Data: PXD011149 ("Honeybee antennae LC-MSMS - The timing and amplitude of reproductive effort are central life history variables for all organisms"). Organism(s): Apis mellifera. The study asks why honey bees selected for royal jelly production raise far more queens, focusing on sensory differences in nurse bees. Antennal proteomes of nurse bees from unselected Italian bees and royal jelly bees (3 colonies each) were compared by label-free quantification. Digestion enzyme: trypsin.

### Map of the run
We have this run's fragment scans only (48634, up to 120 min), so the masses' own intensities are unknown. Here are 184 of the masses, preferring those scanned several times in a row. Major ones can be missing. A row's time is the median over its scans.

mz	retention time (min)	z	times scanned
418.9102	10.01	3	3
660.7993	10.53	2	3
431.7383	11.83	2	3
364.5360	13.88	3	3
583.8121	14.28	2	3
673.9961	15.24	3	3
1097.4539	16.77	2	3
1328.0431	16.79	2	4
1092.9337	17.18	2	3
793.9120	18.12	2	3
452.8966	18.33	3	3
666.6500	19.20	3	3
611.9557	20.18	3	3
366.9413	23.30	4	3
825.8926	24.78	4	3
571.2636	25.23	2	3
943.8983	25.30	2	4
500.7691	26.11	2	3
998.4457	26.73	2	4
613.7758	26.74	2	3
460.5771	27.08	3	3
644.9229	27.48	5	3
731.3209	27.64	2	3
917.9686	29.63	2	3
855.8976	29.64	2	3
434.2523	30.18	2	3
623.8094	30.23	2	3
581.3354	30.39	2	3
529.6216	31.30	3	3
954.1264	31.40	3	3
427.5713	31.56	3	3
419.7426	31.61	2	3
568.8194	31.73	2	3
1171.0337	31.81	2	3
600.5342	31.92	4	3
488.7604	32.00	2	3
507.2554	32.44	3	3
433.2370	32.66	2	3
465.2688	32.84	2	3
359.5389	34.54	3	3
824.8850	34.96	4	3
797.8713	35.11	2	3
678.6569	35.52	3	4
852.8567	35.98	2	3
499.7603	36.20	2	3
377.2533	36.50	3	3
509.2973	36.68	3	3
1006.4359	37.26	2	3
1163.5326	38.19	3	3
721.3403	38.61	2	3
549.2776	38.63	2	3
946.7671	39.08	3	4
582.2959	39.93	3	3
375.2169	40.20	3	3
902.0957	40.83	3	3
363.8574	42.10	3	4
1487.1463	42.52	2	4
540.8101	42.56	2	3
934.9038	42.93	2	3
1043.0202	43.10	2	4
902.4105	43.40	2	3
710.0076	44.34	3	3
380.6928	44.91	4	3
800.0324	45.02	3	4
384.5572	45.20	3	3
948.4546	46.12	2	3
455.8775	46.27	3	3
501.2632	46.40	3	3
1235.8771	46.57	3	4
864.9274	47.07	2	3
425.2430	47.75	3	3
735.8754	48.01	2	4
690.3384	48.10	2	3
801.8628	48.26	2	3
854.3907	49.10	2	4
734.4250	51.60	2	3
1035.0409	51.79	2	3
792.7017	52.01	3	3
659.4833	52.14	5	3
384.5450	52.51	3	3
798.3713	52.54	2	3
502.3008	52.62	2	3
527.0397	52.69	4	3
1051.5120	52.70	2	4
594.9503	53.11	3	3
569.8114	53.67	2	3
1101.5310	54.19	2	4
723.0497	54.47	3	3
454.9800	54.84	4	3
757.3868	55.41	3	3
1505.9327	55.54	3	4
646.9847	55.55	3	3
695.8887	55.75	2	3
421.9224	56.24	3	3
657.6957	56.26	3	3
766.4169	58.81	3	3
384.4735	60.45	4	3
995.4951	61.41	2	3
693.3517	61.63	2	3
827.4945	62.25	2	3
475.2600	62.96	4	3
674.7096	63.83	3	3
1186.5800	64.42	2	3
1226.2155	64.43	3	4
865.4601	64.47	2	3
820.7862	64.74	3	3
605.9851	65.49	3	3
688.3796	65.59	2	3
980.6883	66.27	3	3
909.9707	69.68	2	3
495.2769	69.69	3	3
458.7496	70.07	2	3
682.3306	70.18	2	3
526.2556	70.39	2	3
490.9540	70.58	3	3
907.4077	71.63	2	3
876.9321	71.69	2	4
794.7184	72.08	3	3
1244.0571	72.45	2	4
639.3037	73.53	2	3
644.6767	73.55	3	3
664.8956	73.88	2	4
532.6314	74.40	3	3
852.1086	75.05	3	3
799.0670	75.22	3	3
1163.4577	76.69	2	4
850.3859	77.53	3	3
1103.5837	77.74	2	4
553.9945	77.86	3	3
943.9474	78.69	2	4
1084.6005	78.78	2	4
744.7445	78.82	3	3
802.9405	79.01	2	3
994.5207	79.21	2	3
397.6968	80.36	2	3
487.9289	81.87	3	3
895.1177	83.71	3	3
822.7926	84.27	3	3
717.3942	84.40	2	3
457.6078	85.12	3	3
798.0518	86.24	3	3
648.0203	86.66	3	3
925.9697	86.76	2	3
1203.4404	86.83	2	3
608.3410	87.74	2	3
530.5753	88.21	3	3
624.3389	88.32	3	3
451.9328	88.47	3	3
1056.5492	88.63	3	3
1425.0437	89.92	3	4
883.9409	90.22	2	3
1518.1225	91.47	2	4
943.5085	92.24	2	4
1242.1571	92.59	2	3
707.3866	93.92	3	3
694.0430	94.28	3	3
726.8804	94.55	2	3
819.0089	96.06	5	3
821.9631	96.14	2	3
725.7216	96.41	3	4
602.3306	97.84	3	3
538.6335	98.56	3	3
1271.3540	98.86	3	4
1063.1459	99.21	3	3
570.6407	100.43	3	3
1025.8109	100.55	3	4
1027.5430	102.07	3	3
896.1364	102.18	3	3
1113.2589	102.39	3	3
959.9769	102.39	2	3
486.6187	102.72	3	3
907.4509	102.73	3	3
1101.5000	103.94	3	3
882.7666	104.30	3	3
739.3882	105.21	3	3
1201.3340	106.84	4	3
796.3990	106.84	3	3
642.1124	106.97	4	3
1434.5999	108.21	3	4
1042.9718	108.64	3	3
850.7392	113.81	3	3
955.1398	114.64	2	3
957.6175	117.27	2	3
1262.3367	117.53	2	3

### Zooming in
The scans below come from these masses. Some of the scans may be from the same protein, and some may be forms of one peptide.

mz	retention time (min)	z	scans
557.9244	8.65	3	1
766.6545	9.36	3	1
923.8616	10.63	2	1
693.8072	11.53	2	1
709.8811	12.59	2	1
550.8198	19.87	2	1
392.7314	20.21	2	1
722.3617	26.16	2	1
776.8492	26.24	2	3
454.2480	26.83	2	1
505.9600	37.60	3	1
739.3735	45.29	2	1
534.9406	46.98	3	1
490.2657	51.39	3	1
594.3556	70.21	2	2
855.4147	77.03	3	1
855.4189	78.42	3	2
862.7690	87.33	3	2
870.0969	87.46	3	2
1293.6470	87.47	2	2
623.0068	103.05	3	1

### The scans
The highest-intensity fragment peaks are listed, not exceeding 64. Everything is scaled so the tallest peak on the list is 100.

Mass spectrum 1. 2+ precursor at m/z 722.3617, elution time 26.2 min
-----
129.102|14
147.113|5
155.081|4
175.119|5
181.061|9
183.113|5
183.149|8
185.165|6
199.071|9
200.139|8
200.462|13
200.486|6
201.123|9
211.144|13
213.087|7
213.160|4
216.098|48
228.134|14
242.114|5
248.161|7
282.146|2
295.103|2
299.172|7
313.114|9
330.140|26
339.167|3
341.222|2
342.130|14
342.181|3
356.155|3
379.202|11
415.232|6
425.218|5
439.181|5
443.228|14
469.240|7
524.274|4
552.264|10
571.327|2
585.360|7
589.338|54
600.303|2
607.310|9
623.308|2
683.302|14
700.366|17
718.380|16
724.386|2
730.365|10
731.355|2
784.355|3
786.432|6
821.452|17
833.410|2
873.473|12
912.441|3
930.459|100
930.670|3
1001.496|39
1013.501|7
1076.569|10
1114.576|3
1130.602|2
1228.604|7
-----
Peptide matches:
1. SQNLAPDEPLMTK - 99%
Source protein: Uncharacterized protein LOC725712 (725712, A0A7M7GZT5)
Labelled peaks:
129.102,y1-H2O
147.113,y1
183.149,int. PL-CO
199.071,b2-NH3
200.139,int. NL-CO
211.144,int. PL
213.087,int. PD
216.098,b2
228.134,int. NL
248.161,y2
299.172,int. NLA
313.114,b3-NH3
330.140,b3
342.130,int. PDE
342.181,int. PLM
379.202,y3
415.232,a4
425.218,b4-H2O
439.181,int. PDEP
443.228,b4
552.264,int. PDEPL
571.327,y5-H2O
589.338,y5
683.302,int. PDEPLM
700.366,y6-H2O
718.380,y6
833.410,y7
912.441,y8-H2O
930.459,y8
1001.496,y9
1114.576,y10
1228.604,y11

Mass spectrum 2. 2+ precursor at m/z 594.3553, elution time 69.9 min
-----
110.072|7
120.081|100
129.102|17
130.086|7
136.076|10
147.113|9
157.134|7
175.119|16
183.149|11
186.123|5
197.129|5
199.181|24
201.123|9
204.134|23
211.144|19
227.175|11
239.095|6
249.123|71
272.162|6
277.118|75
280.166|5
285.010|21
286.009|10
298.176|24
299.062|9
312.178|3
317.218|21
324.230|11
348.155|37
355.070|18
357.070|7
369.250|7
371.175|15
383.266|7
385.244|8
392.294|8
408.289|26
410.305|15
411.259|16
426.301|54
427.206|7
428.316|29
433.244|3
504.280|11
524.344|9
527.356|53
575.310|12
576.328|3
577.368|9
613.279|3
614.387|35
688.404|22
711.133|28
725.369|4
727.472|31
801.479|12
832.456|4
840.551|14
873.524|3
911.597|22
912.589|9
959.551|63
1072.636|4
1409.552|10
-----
Peptide matches:
1. FEALLSPLIGK - 99%
Source protein: Uncharacterized protein LOC725712 (725712, A0A7M7GZT5)
Labelled peaks:
120.081,Imm-F
129.102,y1-H2O
130.086,y1-NH3
147.113,y1
183.149,int. PL-CO
186.123,y2-H2O
199.181,int. LL-CO
201.123,int. LS
204.134,y2
211.144,int. PL
227.175,int. LL
249.123,a2
277.118,b2
280.166,int. LSP-H2O
298.176,int. LSP
317.218,y3
324.230,int. PLI
348.155,b3
385.244,int. ALLS
411.259,int. LLSP
527.356,y5
614.387,y6
727.472,y7
840.551,y8
911.597,y9

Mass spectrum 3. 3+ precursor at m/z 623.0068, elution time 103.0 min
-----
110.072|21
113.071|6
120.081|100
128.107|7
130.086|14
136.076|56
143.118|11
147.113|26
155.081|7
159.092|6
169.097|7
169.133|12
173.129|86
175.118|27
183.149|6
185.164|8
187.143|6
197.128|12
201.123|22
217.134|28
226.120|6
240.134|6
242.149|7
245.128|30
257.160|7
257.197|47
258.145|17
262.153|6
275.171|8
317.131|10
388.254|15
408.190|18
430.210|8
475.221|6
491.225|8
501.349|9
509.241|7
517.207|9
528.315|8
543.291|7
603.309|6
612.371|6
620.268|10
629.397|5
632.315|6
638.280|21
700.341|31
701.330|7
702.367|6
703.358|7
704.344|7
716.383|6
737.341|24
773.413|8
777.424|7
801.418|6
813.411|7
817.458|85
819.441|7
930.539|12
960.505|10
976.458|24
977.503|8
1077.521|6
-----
Peptide matches:
1. SLPFYTEVLGMQLLQK - 99%
Source protein: Lactoylglutathione lyase (LOC724808, A0A7M7FZ62)
Labelled peaks:
120.081,Imm-F
130.086,y1-NH3
136.076,Imm-Y
147.113,y1
173.129,a2
201.123,b2
217.134,int. PF-CO
242.149,int. QL
245.128,int. PF
257.160,y2-H2O
258.145,y2-NH3
275.171,y2
388.254,y3
408.190,int. PFY
430.210,int. LGMQ
509.241,int. PFYT
612.371,y5-NH3
629.397,y5
638.280,int. PFYTE
817.458,y7
930.539,y8

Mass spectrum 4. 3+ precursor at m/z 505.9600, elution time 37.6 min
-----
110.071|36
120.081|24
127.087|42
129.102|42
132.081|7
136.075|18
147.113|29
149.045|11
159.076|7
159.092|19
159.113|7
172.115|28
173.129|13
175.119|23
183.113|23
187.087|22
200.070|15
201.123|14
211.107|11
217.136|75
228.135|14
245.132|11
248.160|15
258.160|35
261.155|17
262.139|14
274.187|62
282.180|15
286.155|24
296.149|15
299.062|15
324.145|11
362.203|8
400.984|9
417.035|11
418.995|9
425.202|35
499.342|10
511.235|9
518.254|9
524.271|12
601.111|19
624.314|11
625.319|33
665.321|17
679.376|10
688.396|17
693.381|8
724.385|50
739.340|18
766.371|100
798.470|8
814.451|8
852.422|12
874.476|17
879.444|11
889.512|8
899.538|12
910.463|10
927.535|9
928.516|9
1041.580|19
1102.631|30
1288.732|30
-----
Peptide matches:
1. LNSVGRPIFGLNTK - 99%
Source protein: long-chain-fatty-acid--CoA ligase (551837, A0A7M7H593)
Labelled peaks:
120.081,Imm-F
129.102,y1-H2O
147.113,y1
211.107,b2-NH3
228.135,b2
248.160,y2
362.203,y3
679.376,y6
693.381,y13-NH3++
889.512,y8
1041.580,b10
1102.631,y10
1288.732,y12

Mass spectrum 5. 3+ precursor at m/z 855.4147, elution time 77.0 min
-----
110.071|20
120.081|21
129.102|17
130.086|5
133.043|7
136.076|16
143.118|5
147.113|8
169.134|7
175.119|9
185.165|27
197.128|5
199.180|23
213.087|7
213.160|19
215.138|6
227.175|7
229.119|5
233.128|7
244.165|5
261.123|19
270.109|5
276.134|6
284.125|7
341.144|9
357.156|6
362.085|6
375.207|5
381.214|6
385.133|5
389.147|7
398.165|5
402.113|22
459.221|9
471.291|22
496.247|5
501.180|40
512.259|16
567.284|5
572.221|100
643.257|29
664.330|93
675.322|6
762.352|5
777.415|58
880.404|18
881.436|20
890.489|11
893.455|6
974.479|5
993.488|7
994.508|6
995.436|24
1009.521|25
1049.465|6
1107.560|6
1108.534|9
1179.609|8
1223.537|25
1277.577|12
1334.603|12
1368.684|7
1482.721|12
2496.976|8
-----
Peptide matches:
1. NFIHYSETGLDGPDQILPADSFK - 99%
Source protein: long-chain-fatty-acid--CoA ligase (551837, A0A7M7H593)
Labelled peaks:
110.071,Imm-H
120.081,Imm-F
129.102,y1-H2O
130.086,y1-NH3
136.076,Imm-Y
147.113,y1
270.109,int. DGP
284.125,int. PAD
341.144,int. PDQ
375.207,b3
381.214,y3
385.133,int. DGPD
398.165,int. GPDQ
496.247,y4
512.259,b4
567.284,y5
664.330,y6
675.322,b5
762.352,b6
777.415,y7
890.489,y8
1049.465,b9
1277.577,b11
1334.603,b12

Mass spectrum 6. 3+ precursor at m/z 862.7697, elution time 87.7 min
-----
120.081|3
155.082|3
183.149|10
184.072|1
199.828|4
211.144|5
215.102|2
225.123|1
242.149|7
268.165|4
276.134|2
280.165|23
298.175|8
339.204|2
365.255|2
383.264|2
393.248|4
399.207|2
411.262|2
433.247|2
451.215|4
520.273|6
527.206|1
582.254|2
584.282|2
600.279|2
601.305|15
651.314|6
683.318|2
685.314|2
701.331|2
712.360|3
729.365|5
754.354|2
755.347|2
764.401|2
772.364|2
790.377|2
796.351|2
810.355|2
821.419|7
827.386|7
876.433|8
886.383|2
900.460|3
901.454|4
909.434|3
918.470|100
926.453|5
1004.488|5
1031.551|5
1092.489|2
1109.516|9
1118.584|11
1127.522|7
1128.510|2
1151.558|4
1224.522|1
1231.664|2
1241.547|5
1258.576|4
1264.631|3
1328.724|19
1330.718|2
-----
Peptide matches:
1. IQLNNEDVNSMPISIPGLMSNTAK - 99%
Source protein: long-chain-fatty-acid--CoA ligase (551837, A0A7M7H593)
Labelled peaks:
155.082,int. PG
183.149,int. PI-CO
211.144,int. PI
215.102,int. DV
225.123,b2-NH3
242.149,b2
268.165,int. IPG
280.165,int. PIS-H2O
298.175,int. PIS
399.207,int. PGLM
411.262,int. PISI
433.247,y4
520.273,y5
600.279,int. PGLMSN
651.314,y6
712.360,b6
764.401,y7
810.355,b7-NH3
821.419,y8
827.386,b7
900.460,y9-H2O
901.454,y9-NH3
909.434,b8-NH3
918.470,y9
926.453,b8
1031.551,y10
1109.516,b10-H2O
1118.584,y11
1127.522,b10
1231.664,y12
1241.547,b11-NH3
1258.576,b11
1328.724,y13

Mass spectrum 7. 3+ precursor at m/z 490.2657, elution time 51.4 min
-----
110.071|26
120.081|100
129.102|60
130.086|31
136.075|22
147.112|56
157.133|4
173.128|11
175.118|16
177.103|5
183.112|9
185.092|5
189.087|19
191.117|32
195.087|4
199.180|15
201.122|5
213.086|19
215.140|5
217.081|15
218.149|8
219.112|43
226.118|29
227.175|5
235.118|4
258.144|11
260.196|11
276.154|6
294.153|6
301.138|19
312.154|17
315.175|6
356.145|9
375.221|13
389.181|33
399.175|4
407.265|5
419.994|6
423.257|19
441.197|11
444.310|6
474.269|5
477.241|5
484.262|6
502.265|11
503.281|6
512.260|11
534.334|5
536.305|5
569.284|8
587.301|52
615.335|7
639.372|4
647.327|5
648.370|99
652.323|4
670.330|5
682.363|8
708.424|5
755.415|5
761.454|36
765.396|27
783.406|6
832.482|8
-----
Peptide matches:
1. GFGHIGITVPDVEK - 99%
Source protein: Lactoylglutathione lyase (LOC724808, A0A7M7FZ62)
Labelled peaks:
110.071,Imm-H
120.081,Imm-F
129.102,y1-H2O
130.086,y1-NH3
147.112,y1
177.103,a2
258.144,y2-H2O
276.154,y2
294.153,y5++
312.154,int. VPD
375.221,y3
399.175,b4
441.197,int. PDVE
484.262,parent-H2O+++
512.260,b5
569.284,b6
587.301,y5
682.363,b7
755.415,a8
765.396,b8-H2O
783.406,b8

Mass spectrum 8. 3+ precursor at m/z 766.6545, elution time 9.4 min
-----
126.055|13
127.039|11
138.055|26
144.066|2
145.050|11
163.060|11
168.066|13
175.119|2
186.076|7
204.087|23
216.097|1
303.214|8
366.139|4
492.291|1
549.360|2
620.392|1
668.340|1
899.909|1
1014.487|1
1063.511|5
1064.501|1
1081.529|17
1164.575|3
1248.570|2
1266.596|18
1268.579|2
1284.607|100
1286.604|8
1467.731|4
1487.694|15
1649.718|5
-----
Peptide matches: no peptide assigned

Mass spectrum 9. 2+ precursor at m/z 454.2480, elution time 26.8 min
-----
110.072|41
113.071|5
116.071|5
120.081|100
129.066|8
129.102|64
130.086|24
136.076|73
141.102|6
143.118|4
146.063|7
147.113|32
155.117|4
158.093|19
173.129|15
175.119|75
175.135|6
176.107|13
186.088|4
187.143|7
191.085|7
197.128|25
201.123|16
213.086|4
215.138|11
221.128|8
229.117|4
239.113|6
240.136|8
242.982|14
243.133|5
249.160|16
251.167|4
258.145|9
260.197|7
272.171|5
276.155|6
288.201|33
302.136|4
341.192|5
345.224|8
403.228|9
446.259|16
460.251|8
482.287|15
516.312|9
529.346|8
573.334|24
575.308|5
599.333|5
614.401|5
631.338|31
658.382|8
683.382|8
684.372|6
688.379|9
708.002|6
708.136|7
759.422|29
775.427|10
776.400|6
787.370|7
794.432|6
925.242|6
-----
Peptide matches:
1. KEGFIGEK - 75%
Source protein: Uncharacterized protein LOC107965378 (LOC107965378, A0A7M7IQG6), if the peptide is right
Labelled peaks:
120.081,Imm-F
129.102,y1-H2O
130.086,y1-NH3
147.113,y1
240.136,b2-H2O
258.145,b2
276.155,y2
446.259,y4
575.308,b5

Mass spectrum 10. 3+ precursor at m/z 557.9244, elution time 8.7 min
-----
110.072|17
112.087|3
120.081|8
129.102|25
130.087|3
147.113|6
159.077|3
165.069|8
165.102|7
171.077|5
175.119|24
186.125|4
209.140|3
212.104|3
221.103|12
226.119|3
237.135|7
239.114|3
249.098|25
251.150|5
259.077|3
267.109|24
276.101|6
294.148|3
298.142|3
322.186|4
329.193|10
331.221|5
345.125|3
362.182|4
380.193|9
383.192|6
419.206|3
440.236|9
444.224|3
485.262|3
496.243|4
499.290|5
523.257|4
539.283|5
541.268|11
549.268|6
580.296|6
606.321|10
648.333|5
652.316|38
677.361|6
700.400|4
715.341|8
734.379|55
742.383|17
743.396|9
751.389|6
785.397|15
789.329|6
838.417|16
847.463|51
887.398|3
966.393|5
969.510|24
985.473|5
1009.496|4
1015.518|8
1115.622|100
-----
Peptide matches: not identified

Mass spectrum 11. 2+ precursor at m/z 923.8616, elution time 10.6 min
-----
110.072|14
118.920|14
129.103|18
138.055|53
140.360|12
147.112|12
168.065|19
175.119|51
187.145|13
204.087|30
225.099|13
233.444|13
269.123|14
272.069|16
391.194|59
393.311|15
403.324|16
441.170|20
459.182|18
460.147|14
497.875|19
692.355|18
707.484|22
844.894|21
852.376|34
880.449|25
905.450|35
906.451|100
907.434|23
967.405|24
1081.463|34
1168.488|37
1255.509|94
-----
Peptide matches:
1. QC(cam)STDSSNDC(cam)STISER - 99%
Source protein: Acetyl-coenzyme A transporter 1 (408402, A0A7M7LQ06)
Labelled peaks:
175.119,y1
272.069,b2-NH3
391.194,y3
460.147,b4-NH3
692.355,y6
852.376,y7
967.405,y8
1081.463,y9
1168.488,y10
1255.509,y11

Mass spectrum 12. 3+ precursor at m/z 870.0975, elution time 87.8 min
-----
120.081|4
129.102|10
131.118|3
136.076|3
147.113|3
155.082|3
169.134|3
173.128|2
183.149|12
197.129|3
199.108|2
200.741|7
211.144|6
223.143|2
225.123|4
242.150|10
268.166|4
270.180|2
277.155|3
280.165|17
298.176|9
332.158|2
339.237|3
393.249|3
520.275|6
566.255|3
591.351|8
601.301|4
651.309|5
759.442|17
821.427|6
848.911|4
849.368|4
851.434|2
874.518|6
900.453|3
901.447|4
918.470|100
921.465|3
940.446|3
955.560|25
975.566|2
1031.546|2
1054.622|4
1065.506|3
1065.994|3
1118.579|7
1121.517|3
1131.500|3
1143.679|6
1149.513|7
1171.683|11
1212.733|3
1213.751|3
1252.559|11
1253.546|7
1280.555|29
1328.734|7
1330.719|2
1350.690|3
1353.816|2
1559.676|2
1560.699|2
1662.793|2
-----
Peptide matches:
1. IQLNNEDVNSMPISIPGLMSNTAK, carrying a sodium ion in place of a proton (+21.982 Da) at an undetermined site - 40%
Source protein: long-chain-fatty-acid--CoA ligase (551837, A0A7M7H593), if the peptide is right
Labelled peaks:
129.102,y1-H2O
147.113,y1
155.082,int. PG
183.149,int. PI-CO
211.144,int. PI
225.123,b2-NH3
242.150,b2
268.166,int. IPG
280.165,int. PIS-H2O
298.176,int. PIS
520.275,y5
651.309,y6
821.427,y8
849.368,b7
900.453,y9-H2O
901.447,y9-NH3
918.470,y9
1031.546,y10
1118.579,y11
1121.517,a10
1131.500,b10-H2O
1149.513,b10
1252.559,a11
1280.555,b11
1328.734,y13
1560.699,b14-NH3

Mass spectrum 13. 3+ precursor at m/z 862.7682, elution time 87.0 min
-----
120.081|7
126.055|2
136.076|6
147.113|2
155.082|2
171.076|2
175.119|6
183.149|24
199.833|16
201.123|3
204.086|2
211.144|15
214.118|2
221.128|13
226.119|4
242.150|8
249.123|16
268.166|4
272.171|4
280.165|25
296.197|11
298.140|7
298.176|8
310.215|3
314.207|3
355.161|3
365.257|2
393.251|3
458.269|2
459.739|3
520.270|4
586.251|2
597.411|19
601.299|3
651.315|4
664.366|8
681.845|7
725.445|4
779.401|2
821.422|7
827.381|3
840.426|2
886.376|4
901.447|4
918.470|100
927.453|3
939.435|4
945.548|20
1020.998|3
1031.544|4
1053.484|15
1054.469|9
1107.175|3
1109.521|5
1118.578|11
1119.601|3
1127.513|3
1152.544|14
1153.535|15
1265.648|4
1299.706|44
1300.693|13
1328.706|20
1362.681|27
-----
The same precursor as scan 6. The peaks in common include scan 6's b10, y5, y6, y8, y9, y10, y11 and y13.
Peptide matches:
1. IQLNNEDVNSMPISIPGLMSNTAK - 90%
Source protein: long-chain-fatty-acid--CoA ligase (551837, A0A7M7H593)
Labelled peaks:
147.113,y1
201.123,y2-NH3
242.150,b2
268.166,int. IPG
280.165,int. PIS-H2O
296.197,int. ISI-H2O
298.176,int. PIS
314.207,int. ISI
459.739,y9++
520.270,y5
651.315,y6
821.422,y8
827.381,b7
901.447,y9-NH3
918.470,y9
1031.544,y10
1109.521,b10-H2O
1118.578,y11
1127.513,b10
1328.706,y13
Probably mixed in: TFLPIVNC(cam)DFLQTR (2+), giving y1 175.119, b2 249.123, y6 779.401, y7 939.435, y9 1152.544, y11 1362.681

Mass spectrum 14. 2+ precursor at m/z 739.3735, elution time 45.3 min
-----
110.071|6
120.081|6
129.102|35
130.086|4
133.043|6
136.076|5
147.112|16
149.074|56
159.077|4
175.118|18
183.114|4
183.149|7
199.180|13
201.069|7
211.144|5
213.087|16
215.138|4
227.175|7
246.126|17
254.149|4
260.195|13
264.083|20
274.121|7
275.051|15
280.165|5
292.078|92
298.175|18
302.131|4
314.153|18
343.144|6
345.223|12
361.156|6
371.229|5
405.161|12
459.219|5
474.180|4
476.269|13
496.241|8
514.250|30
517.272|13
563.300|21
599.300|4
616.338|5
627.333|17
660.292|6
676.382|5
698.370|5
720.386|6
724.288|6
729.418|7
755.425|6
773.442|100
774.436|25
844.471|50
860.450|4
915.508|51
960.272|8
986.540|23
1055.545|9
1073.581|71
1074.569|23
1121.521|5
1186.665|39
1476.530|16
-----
Peptide matches:
1. MC(cam)ISAAAPLSSEIK - 99%
Source protein: long-chain-fatty-acid--CoA ligase (551837, A0A7M7H593)
Labelled peaks:
129.102,y1-H2O
130.086,y1-NH3
133.043,Imm-C(cam)
147.112,y1
159.077,int. SA
183.149,int. PL-CO
211.144,int. PL
246.126,int. C(cam)I-CO
260.195,y2
264.083,a2
274.121,int. C(cam)I
280.165,int. PLS-H2O
292.078,b2
298.175,int. PLS
371.229,y3-H2O
405.161,b3
474.180,b4-H2O
476.269,y4
514.250,int. PLSSE
563.300,y5
627.333,int. PLSSEI
676.382,y6
755.425,y7-H2O
773.442,y7
844.471,y8
915.508,y9
986.540,y10
1073.581,y11
1186.665,y12

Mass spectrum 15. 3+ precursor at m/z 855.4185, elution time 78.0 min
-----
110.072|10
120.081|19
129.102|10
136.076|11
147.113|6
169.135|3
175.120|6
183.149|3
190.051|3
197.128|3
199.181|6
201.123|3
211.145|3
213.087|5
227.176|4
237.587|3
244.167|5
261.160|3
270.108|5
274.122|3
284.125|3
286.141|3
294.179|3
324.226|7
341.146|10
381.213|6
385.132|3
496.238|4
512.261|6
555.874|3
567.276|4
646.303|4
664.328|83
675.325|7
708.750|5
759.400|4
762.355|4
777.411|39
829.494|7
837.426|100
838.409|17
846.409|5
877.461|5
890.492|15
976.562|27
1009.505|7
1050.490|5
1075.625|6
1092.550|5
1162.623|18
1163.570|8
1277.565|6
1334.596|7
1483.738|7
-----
Same precursor as scan 5. Shared peaks include that scan's b12, y1, y3, y4, y5, y6, y7 and y8.
Peptide matches:
1. NFIHYSETGLDGPDQILPADSFK - 99%
Source protein: long-chain-fatty-acid--CoA ligase (551837, A0A7M7H593)
Labelled peaks:
110.072,Imm-H
120.081,Imm-F
129.102,y1-H2O
136.076,Imm-Y
147.113,y1
183.149,int. LP-CO
199.181,int. IL-CO
211.145,int. LP
213.087,int. PD
227.176,int. IL
261.160,int. FI
270.108,int. DGP
284.125,int. PAD
286.141,int. GLD
294.179,y2
324.226,int. ILP
341.146,int. PDQ
381.213,y3
385.132,int. DGPD
496.238,y4
512.261,b4
567.276,y5
664.328,y6
675.325,b5
759.400,y7-H2O
762.355,b6
777.411,y7
837.426,y16++
890.492,y8
1277.565,b11
1334.596,b12

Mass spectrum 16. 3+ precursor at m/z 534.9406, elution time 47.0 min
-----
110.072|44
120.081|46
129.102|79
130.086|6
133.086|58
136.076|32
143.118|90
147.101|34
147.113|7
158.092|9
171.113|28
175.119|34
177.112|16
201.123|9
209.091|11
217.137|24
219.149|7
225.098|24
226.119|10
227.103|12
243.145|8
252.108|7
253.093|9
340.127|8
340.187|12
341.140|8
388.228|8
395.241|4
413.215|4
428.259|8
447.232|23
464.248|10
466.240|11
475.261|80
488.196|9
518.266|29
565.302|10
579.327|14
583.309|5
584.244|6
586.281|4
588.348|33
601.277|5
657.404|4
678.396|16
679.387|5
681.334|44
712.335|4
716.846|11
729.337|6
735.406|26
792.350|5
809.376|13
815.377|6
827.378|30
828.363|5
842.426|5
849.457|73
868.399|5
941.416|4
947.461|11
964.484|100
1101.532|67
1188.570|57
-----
Peptide matches:
1. AVMLSHDNFLSNVR - 99%
Source protein: long-chain-fatty-acid--CoA ligase (551837, A0A7M7H593)
Labelled peaks:
110.072,Imm-H
120.081,Imm-F
143.118,a2
158.092,y1-NH3
171.113,b2
175.119,y1
201.123,int. LS
225.098,int. SH
253.093,int. HD
340.127,int. SHD
388.228,y3
475.261,y4
586.281,y10-NH3++
588.348,y5
716.846,y12++
735.406,y6
849.457,y7
868.399,b8
947.461,y8-NH3
964.484,y8
1101.532,y9
1188.570,y10

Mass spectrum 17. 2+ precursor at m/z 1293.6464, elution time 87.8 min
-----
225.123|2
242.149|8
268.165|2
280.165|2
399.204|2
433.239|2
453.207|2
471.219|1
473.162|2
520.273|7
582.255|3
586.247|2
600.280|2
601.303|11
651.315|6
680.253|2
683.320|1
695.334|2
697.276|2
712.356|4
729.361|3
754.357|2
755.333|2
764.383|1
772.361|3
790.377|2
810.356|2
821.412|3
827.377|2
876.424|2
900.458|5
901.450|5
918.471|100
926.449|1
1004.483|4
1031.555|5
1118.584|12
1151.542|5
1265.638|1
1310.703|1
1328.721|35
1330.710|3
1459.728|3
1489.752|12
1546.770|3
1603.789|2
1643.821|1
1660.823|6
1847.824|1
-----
The same neutral mass as scan 13, in a different charge state. The peaks in common include scan 13's b7, y5, y6, y8, y9, y10, y11 and y13.
Peptide matches:
1. IQLNNEDVNSMPISIPGLMSNTAK - 99%
Source protein: long-chain-fatty-acid--CoA ligase (551837, A0A7M7H593)
Labelled peaks:
225.123,b2-NH3
242.149,b2
268.165,int. IPG
399.204,int. PGLM
433.239,y4
471.219,int. LNNE
473.162,int. NNED
520.273,y5
600.280,int. PGLMSN
651.315,y6
695.334,b6-NH3
712.356,b6
764.383,y7
810.356,b7-NH3
821.412,y8
827.377,b7
900.458,y9-H2O
901.450,y9-NH3
918.471,y9
926.449,b8
1031.555,y10
1118.584,y11
1310.703,y13-H2O
1328.721,y13
1546.770,y15
1643.821,y16-NH3
1660.823,y16

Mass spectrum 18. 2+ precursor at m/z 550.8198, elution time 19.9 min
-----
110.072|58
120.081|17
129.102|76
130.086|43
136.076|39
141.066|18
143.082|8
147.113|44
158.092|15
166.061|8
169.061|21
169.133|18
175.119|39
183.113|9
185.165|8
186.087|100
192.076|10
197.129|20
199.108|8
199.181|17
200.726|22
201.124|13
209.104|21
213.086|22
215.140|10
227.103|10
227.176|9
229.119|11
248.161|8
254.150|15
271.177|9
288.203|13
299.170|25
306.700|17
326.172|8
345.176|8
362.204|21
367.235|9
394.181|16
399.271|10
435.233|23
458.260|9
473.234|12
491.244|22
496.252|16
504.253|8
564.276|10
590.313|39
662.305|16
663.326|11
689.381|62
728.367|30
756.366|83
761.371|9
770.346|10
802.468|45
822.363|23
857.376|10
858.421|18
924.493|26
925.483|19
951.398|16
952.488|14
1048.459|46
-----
Peptide matches:
1. ANIIVVENTK - 99%
Source protein: long-chain-fatty-acid--CoA ligase (551837, A0A7M7H593)
Labelled peaks:
129.102,y1-H2O
130.086,y1-NH3
147.113,y1
158.092,a2
169.061,b2-NH3
186.087,b2
248.161,y2
271.177,a3
299.170,b3
345.176,y3-NH3
362.204,y3
473.234,y4-H2O
491.244,y4
590.313,y5
689.381,y6
802.468,y7

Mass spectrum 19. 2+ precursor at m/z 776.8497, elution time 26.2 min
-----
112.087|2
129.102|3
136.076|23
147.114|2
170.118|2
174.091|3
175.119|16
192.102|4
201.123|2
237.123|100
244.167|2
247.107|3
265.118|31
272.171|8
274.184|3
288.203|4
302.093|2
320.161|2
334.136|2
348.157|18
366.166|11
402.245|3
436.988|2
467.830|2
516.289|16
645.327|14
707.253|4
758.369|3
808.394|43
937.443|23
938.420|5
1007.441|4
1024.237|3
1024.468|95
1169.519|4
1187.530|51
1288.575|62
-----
Peptide matches:
1. TYTYSEYENQVR - 99%
Source protein: long-chain-fatty-acid--CoA ligase (551837, A0A7M7H593)
Labelled peaks:
112.087,Imm-R-NH3
136.076,Imm-Y
175.119,y1
237.123,a2
247.107,b2-H2O
265.118,b2
274.184,y2
348.157,b3-H2O
366.166,b3
402.245,y3
516.289,y4
645.327,y5
808.394,y6
937.443,y7
1007.441,y8-NH3
1024.468,y8
1169.519,y9-H2O
1187.530,y9
1288.575,y10

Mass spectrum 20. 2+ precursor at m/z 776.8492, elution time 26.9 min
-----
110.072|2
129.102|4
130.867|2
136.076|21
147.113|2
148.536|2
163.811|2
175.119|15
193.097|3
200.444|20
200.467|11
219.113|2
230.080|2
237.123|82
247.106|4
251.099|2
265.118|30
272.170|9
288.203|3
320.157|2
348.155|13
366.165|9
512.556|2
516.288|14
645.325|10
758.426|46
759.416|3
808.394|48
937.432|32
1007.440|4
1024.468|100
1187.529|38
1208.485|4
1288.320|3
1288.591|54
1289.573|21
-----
Same precursor as scan 19. The peaks in common include scan 19's b3, y1, y4, y5, y6, y7, y8 and y9.
Peptide matches:
1. TYTYSEYENQVR - 99%
Source protein: long-chain-fatty-acid--CoA ligase (551837, A0A7M7H593)
Labelled peaks:
136.076,Imm-Y
175.119,y1
237.123,a2
247.106,b2-H2O
265.118,b2
348.155,b3-H2O
366.165,b3
516.288,y4
645.325,y5
808.394,y6
937.432,y7
1007.440,y8-NH3
1024.468,y8
1187.529,y9

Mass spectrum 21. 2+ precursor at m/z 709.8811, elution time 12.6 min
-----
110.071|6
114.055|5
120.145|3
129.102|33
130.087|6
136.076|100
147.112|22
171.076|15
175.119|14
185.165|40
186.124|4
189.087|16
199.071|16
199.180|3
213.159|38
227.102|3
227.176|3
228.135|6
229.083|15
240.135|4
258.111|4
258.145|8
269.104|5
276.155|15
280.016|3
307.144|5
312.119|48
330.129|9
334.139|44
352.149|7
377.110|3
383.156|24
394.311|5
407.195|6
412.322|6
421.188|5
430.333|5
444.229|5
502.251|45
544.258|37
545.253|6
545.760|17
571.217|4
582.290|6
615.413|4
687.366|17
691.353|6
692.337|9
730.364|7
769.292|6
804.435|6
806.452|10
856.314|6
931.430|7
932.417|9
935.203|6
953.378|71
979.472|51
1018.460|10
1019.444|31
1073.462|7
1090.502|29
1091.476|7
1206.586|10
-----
Peptide matches:
1. VIVQYEGKPEEK - 99%
Source protein: long-chain-fatty-acid--CoA ligase (551837, A0A7M7H593)
Labelled peaks:
129.102,y1-H2O
130.087,y1-NH3
136.076,Imm-Y
147.112,y1
185.165,a2
186.124,int. GK
213.159,b2
227.102,int. PE
228.135,int. VQ
258.145,y2-H2O
276.155,y2
502.251,y4
545.760,y9-NH3++
687.366,y6
979.472,y8
1090.502,y9-NH3
1206.586,y10

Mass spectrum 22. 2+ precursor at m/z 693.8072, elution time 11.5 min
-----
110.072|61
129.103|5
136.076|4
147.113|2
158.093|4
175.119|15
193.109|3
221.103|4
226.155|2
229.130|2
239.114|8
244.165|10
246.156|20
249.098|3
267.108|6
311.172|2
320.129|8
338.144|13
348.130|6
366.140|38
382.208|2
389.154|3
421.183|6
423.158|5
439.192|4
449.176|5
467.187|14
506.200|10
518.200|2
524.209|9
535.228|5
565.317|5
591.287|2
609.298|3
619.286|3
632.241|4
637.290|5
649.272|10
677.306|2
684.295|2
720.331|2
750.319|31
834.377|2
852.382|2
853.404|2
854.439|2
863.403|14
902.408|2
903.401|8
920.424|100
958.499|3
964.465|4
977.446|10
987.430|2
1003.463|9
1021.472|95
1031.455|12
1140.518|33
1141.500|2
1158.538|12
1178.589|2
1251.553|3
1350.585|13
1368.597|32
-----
Peptide matches:
1. (ac)-GEHTGLTNC(cam)EAR - 99%
Source protein: Lactoylglutathione lyase (LOC724808, A0A7M7FZ62)
Labelled peaks:
110.072,Imm-H
158.093,y1-NH3
175.119,y1
221.103,int. HT-H2O
229.130,y2-NH3
239.114,int. HT
246.156,y2
249.098,int. EH-H2O
267.108,int. EH
338.144,a3
348.130,b3-H2O
366.140,b3
439.192,a4
449.176,b4-H2O
467.187,b4
506.200,b5-H2O
518.200,y4-NH3
524.209,b5
535.228,y4
609.298,a6
619.286,b6-H2O
632.241,y5-NH3
637.290,b6
649.272,y5
720.331,b7-H2O
750.319,y6
834.377,b8-H2O
852.382,b8
863.403,y7
902.408,y8-H2O
903.401,y8-NH3
920.424,y8
1003.463,y9-H2O
1021.472,y9
1140.518,y10-H2O
1141.500,y10-NH3
1158.538,y10

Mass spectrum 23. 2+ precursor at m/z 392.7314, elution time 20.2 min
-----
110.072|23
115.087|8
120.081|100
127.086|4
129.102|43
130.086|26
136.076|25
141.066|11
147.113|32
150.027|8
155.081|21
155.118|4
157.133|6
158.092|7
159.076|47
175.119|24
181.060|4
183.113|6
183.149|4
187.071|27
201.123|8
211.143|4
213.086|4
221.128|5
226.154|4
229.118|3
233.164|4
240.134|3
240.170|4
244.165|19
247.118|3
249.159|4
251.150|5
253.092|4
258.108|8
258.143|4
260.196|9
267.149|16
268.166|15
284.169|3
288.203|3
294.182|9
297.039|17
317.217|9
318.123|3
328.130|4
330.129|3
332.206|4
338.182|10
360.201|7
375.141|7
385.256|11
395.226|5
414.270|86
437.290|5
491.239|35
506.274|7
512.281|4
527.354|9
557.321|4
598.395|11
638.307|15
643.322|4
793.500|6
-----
Peptide matches:
1. DAAIPGIK - 99%
Source protein: Uncharacterized protein LOC725712 (725712, A0A7M7GZT5)
Labelled peaks:
129.102,y1-H2O
130.086,y1-NH3
147.113,y1
159.076,a2
187.071,b2
258.108,b3
260.196,y2
268.166,int. IPG
317.217,y3
414.270,y4
527.354,y5
598.395,y6

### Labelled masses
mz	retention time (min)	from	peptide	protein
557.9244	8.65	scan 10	unlabelled	-
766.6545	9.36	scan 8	unlabelled	-
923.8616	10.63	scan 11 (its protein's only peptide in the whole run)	QC(cam)STDSSNDC(cam)STISER	Acetyl-coenzyme A transporter 1 (A0A7M7LQ06) (rests on one peptide)
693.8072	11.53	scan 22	(ac)-GEHTGLTNC(cam)EAR	Lactoylglutathione lyase (A0A7M7FZ62)
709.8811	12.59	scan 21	VIVQYEGKPEEK	long-chain-fatty-acid--CoA ligase (A0A7M7H593)
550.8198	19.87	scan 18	ANIIVVENTK	long-chain-fatty-acid--CoA ligase (A0A7M7H593)
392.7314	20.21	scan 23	DAAIPGIK	Uncharacterized protein LOC725712 (A0A7M7GZT5)
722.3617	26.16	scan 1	SQNLAPDEPLMTK	Uncharacterized protein LOC725712 (A0A7M7GZT5)
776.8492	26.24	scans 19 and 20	TYTYSEYENQVR	long-chain-fatty-acid--CoA ligase (A0A7M7H593)
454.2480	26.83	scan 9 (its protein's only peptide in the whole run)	KEGFIGEK (uncertain)	Uncharacterized protein LOC107965378 (A0A7M7IQG6), if the peptide is right (rests on one peptide)
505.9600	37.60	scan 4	LNSVGRPIFGLNTK	long-chain-fatty-acid--CoA ligase (A0A7M7H593)
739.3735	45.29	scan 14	MC(cam)ISAAAPLSSEIK	long-chain-fatty-acid--CoA ligase (A0A7M7H593)
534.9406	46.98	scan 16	AVMLSHDNFLSNVR	long-chain-fatty-acid--CoA ligase (A0A7M7H593)
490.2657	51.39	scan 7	GFGHIGITVPDVEK	Lactoylglutathione lyase (A0A7M7FZ62)
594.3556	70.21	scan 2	FEALLSPLIGK	Uncharacterized protein LOC725712 (A0A7M7GZT5)
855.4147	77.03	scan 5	NFIHYSETGLDGPDQILPADSFK	long-chain-fatty-acid--CoA ligase (A0A7M7H593)
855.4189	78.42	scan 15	NFIHYSETGLDGPDQILPADSFK	long-chain-fatty-acid--CoA ligase (A0A7M7H593)
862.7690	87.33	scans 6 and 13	IQLNNEDVNSMPISIPGLMSNTAK	long-chain-fatty-acid--CoA ligase (A0A7M7H593)
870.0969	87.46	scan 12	IQLNNEDVNSMPISIPGLMSNTAK plus a sodium ion in place of a proton (+21.982 Da), site not determined (only a guess)	long-chain-fatty-acid--CoA ligase (A0A7M7H593), if the peptide is right
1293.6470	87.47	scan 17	IQLNNEDVNSMPISIPGLMSNTAK	long-chain-fatty-acid--CoA ligase (A0A7M7H593)
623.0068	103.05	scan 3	SLPFYTEVLGMQLLQK	Lactoylglutathione lyase (A0A7M7FZ62)

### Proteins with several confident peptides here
- Scans 1, 2 and 23: 3 peptides of Uncharacterized protein LOC725712 (725712, A0A7M7GZT5). These scans cover residues 43-55, 76-86 and 133-140 of its 161 residues.
- Scans 3, 7 and 22: 3 peptides of Lactoylglutathione lyase (LOC724808, A0A7M7FZ62). These scans cover residues 2-13, 41-56 and 120-133 of its 711 residues.
- Scans 4, 5, 6, 13, 14, 15, 16, 17, 18, 19, 20 and 21: 8 peptides of long-chain-fatty-acid--CoA ligase (551837, A0A7M7H593). These scans cover residues 28-50, 60-83, 103-114, 176-185, 202-213, 260-273, 414-427 and 460-473 of its 687 residues. Scan 12 may belong here too.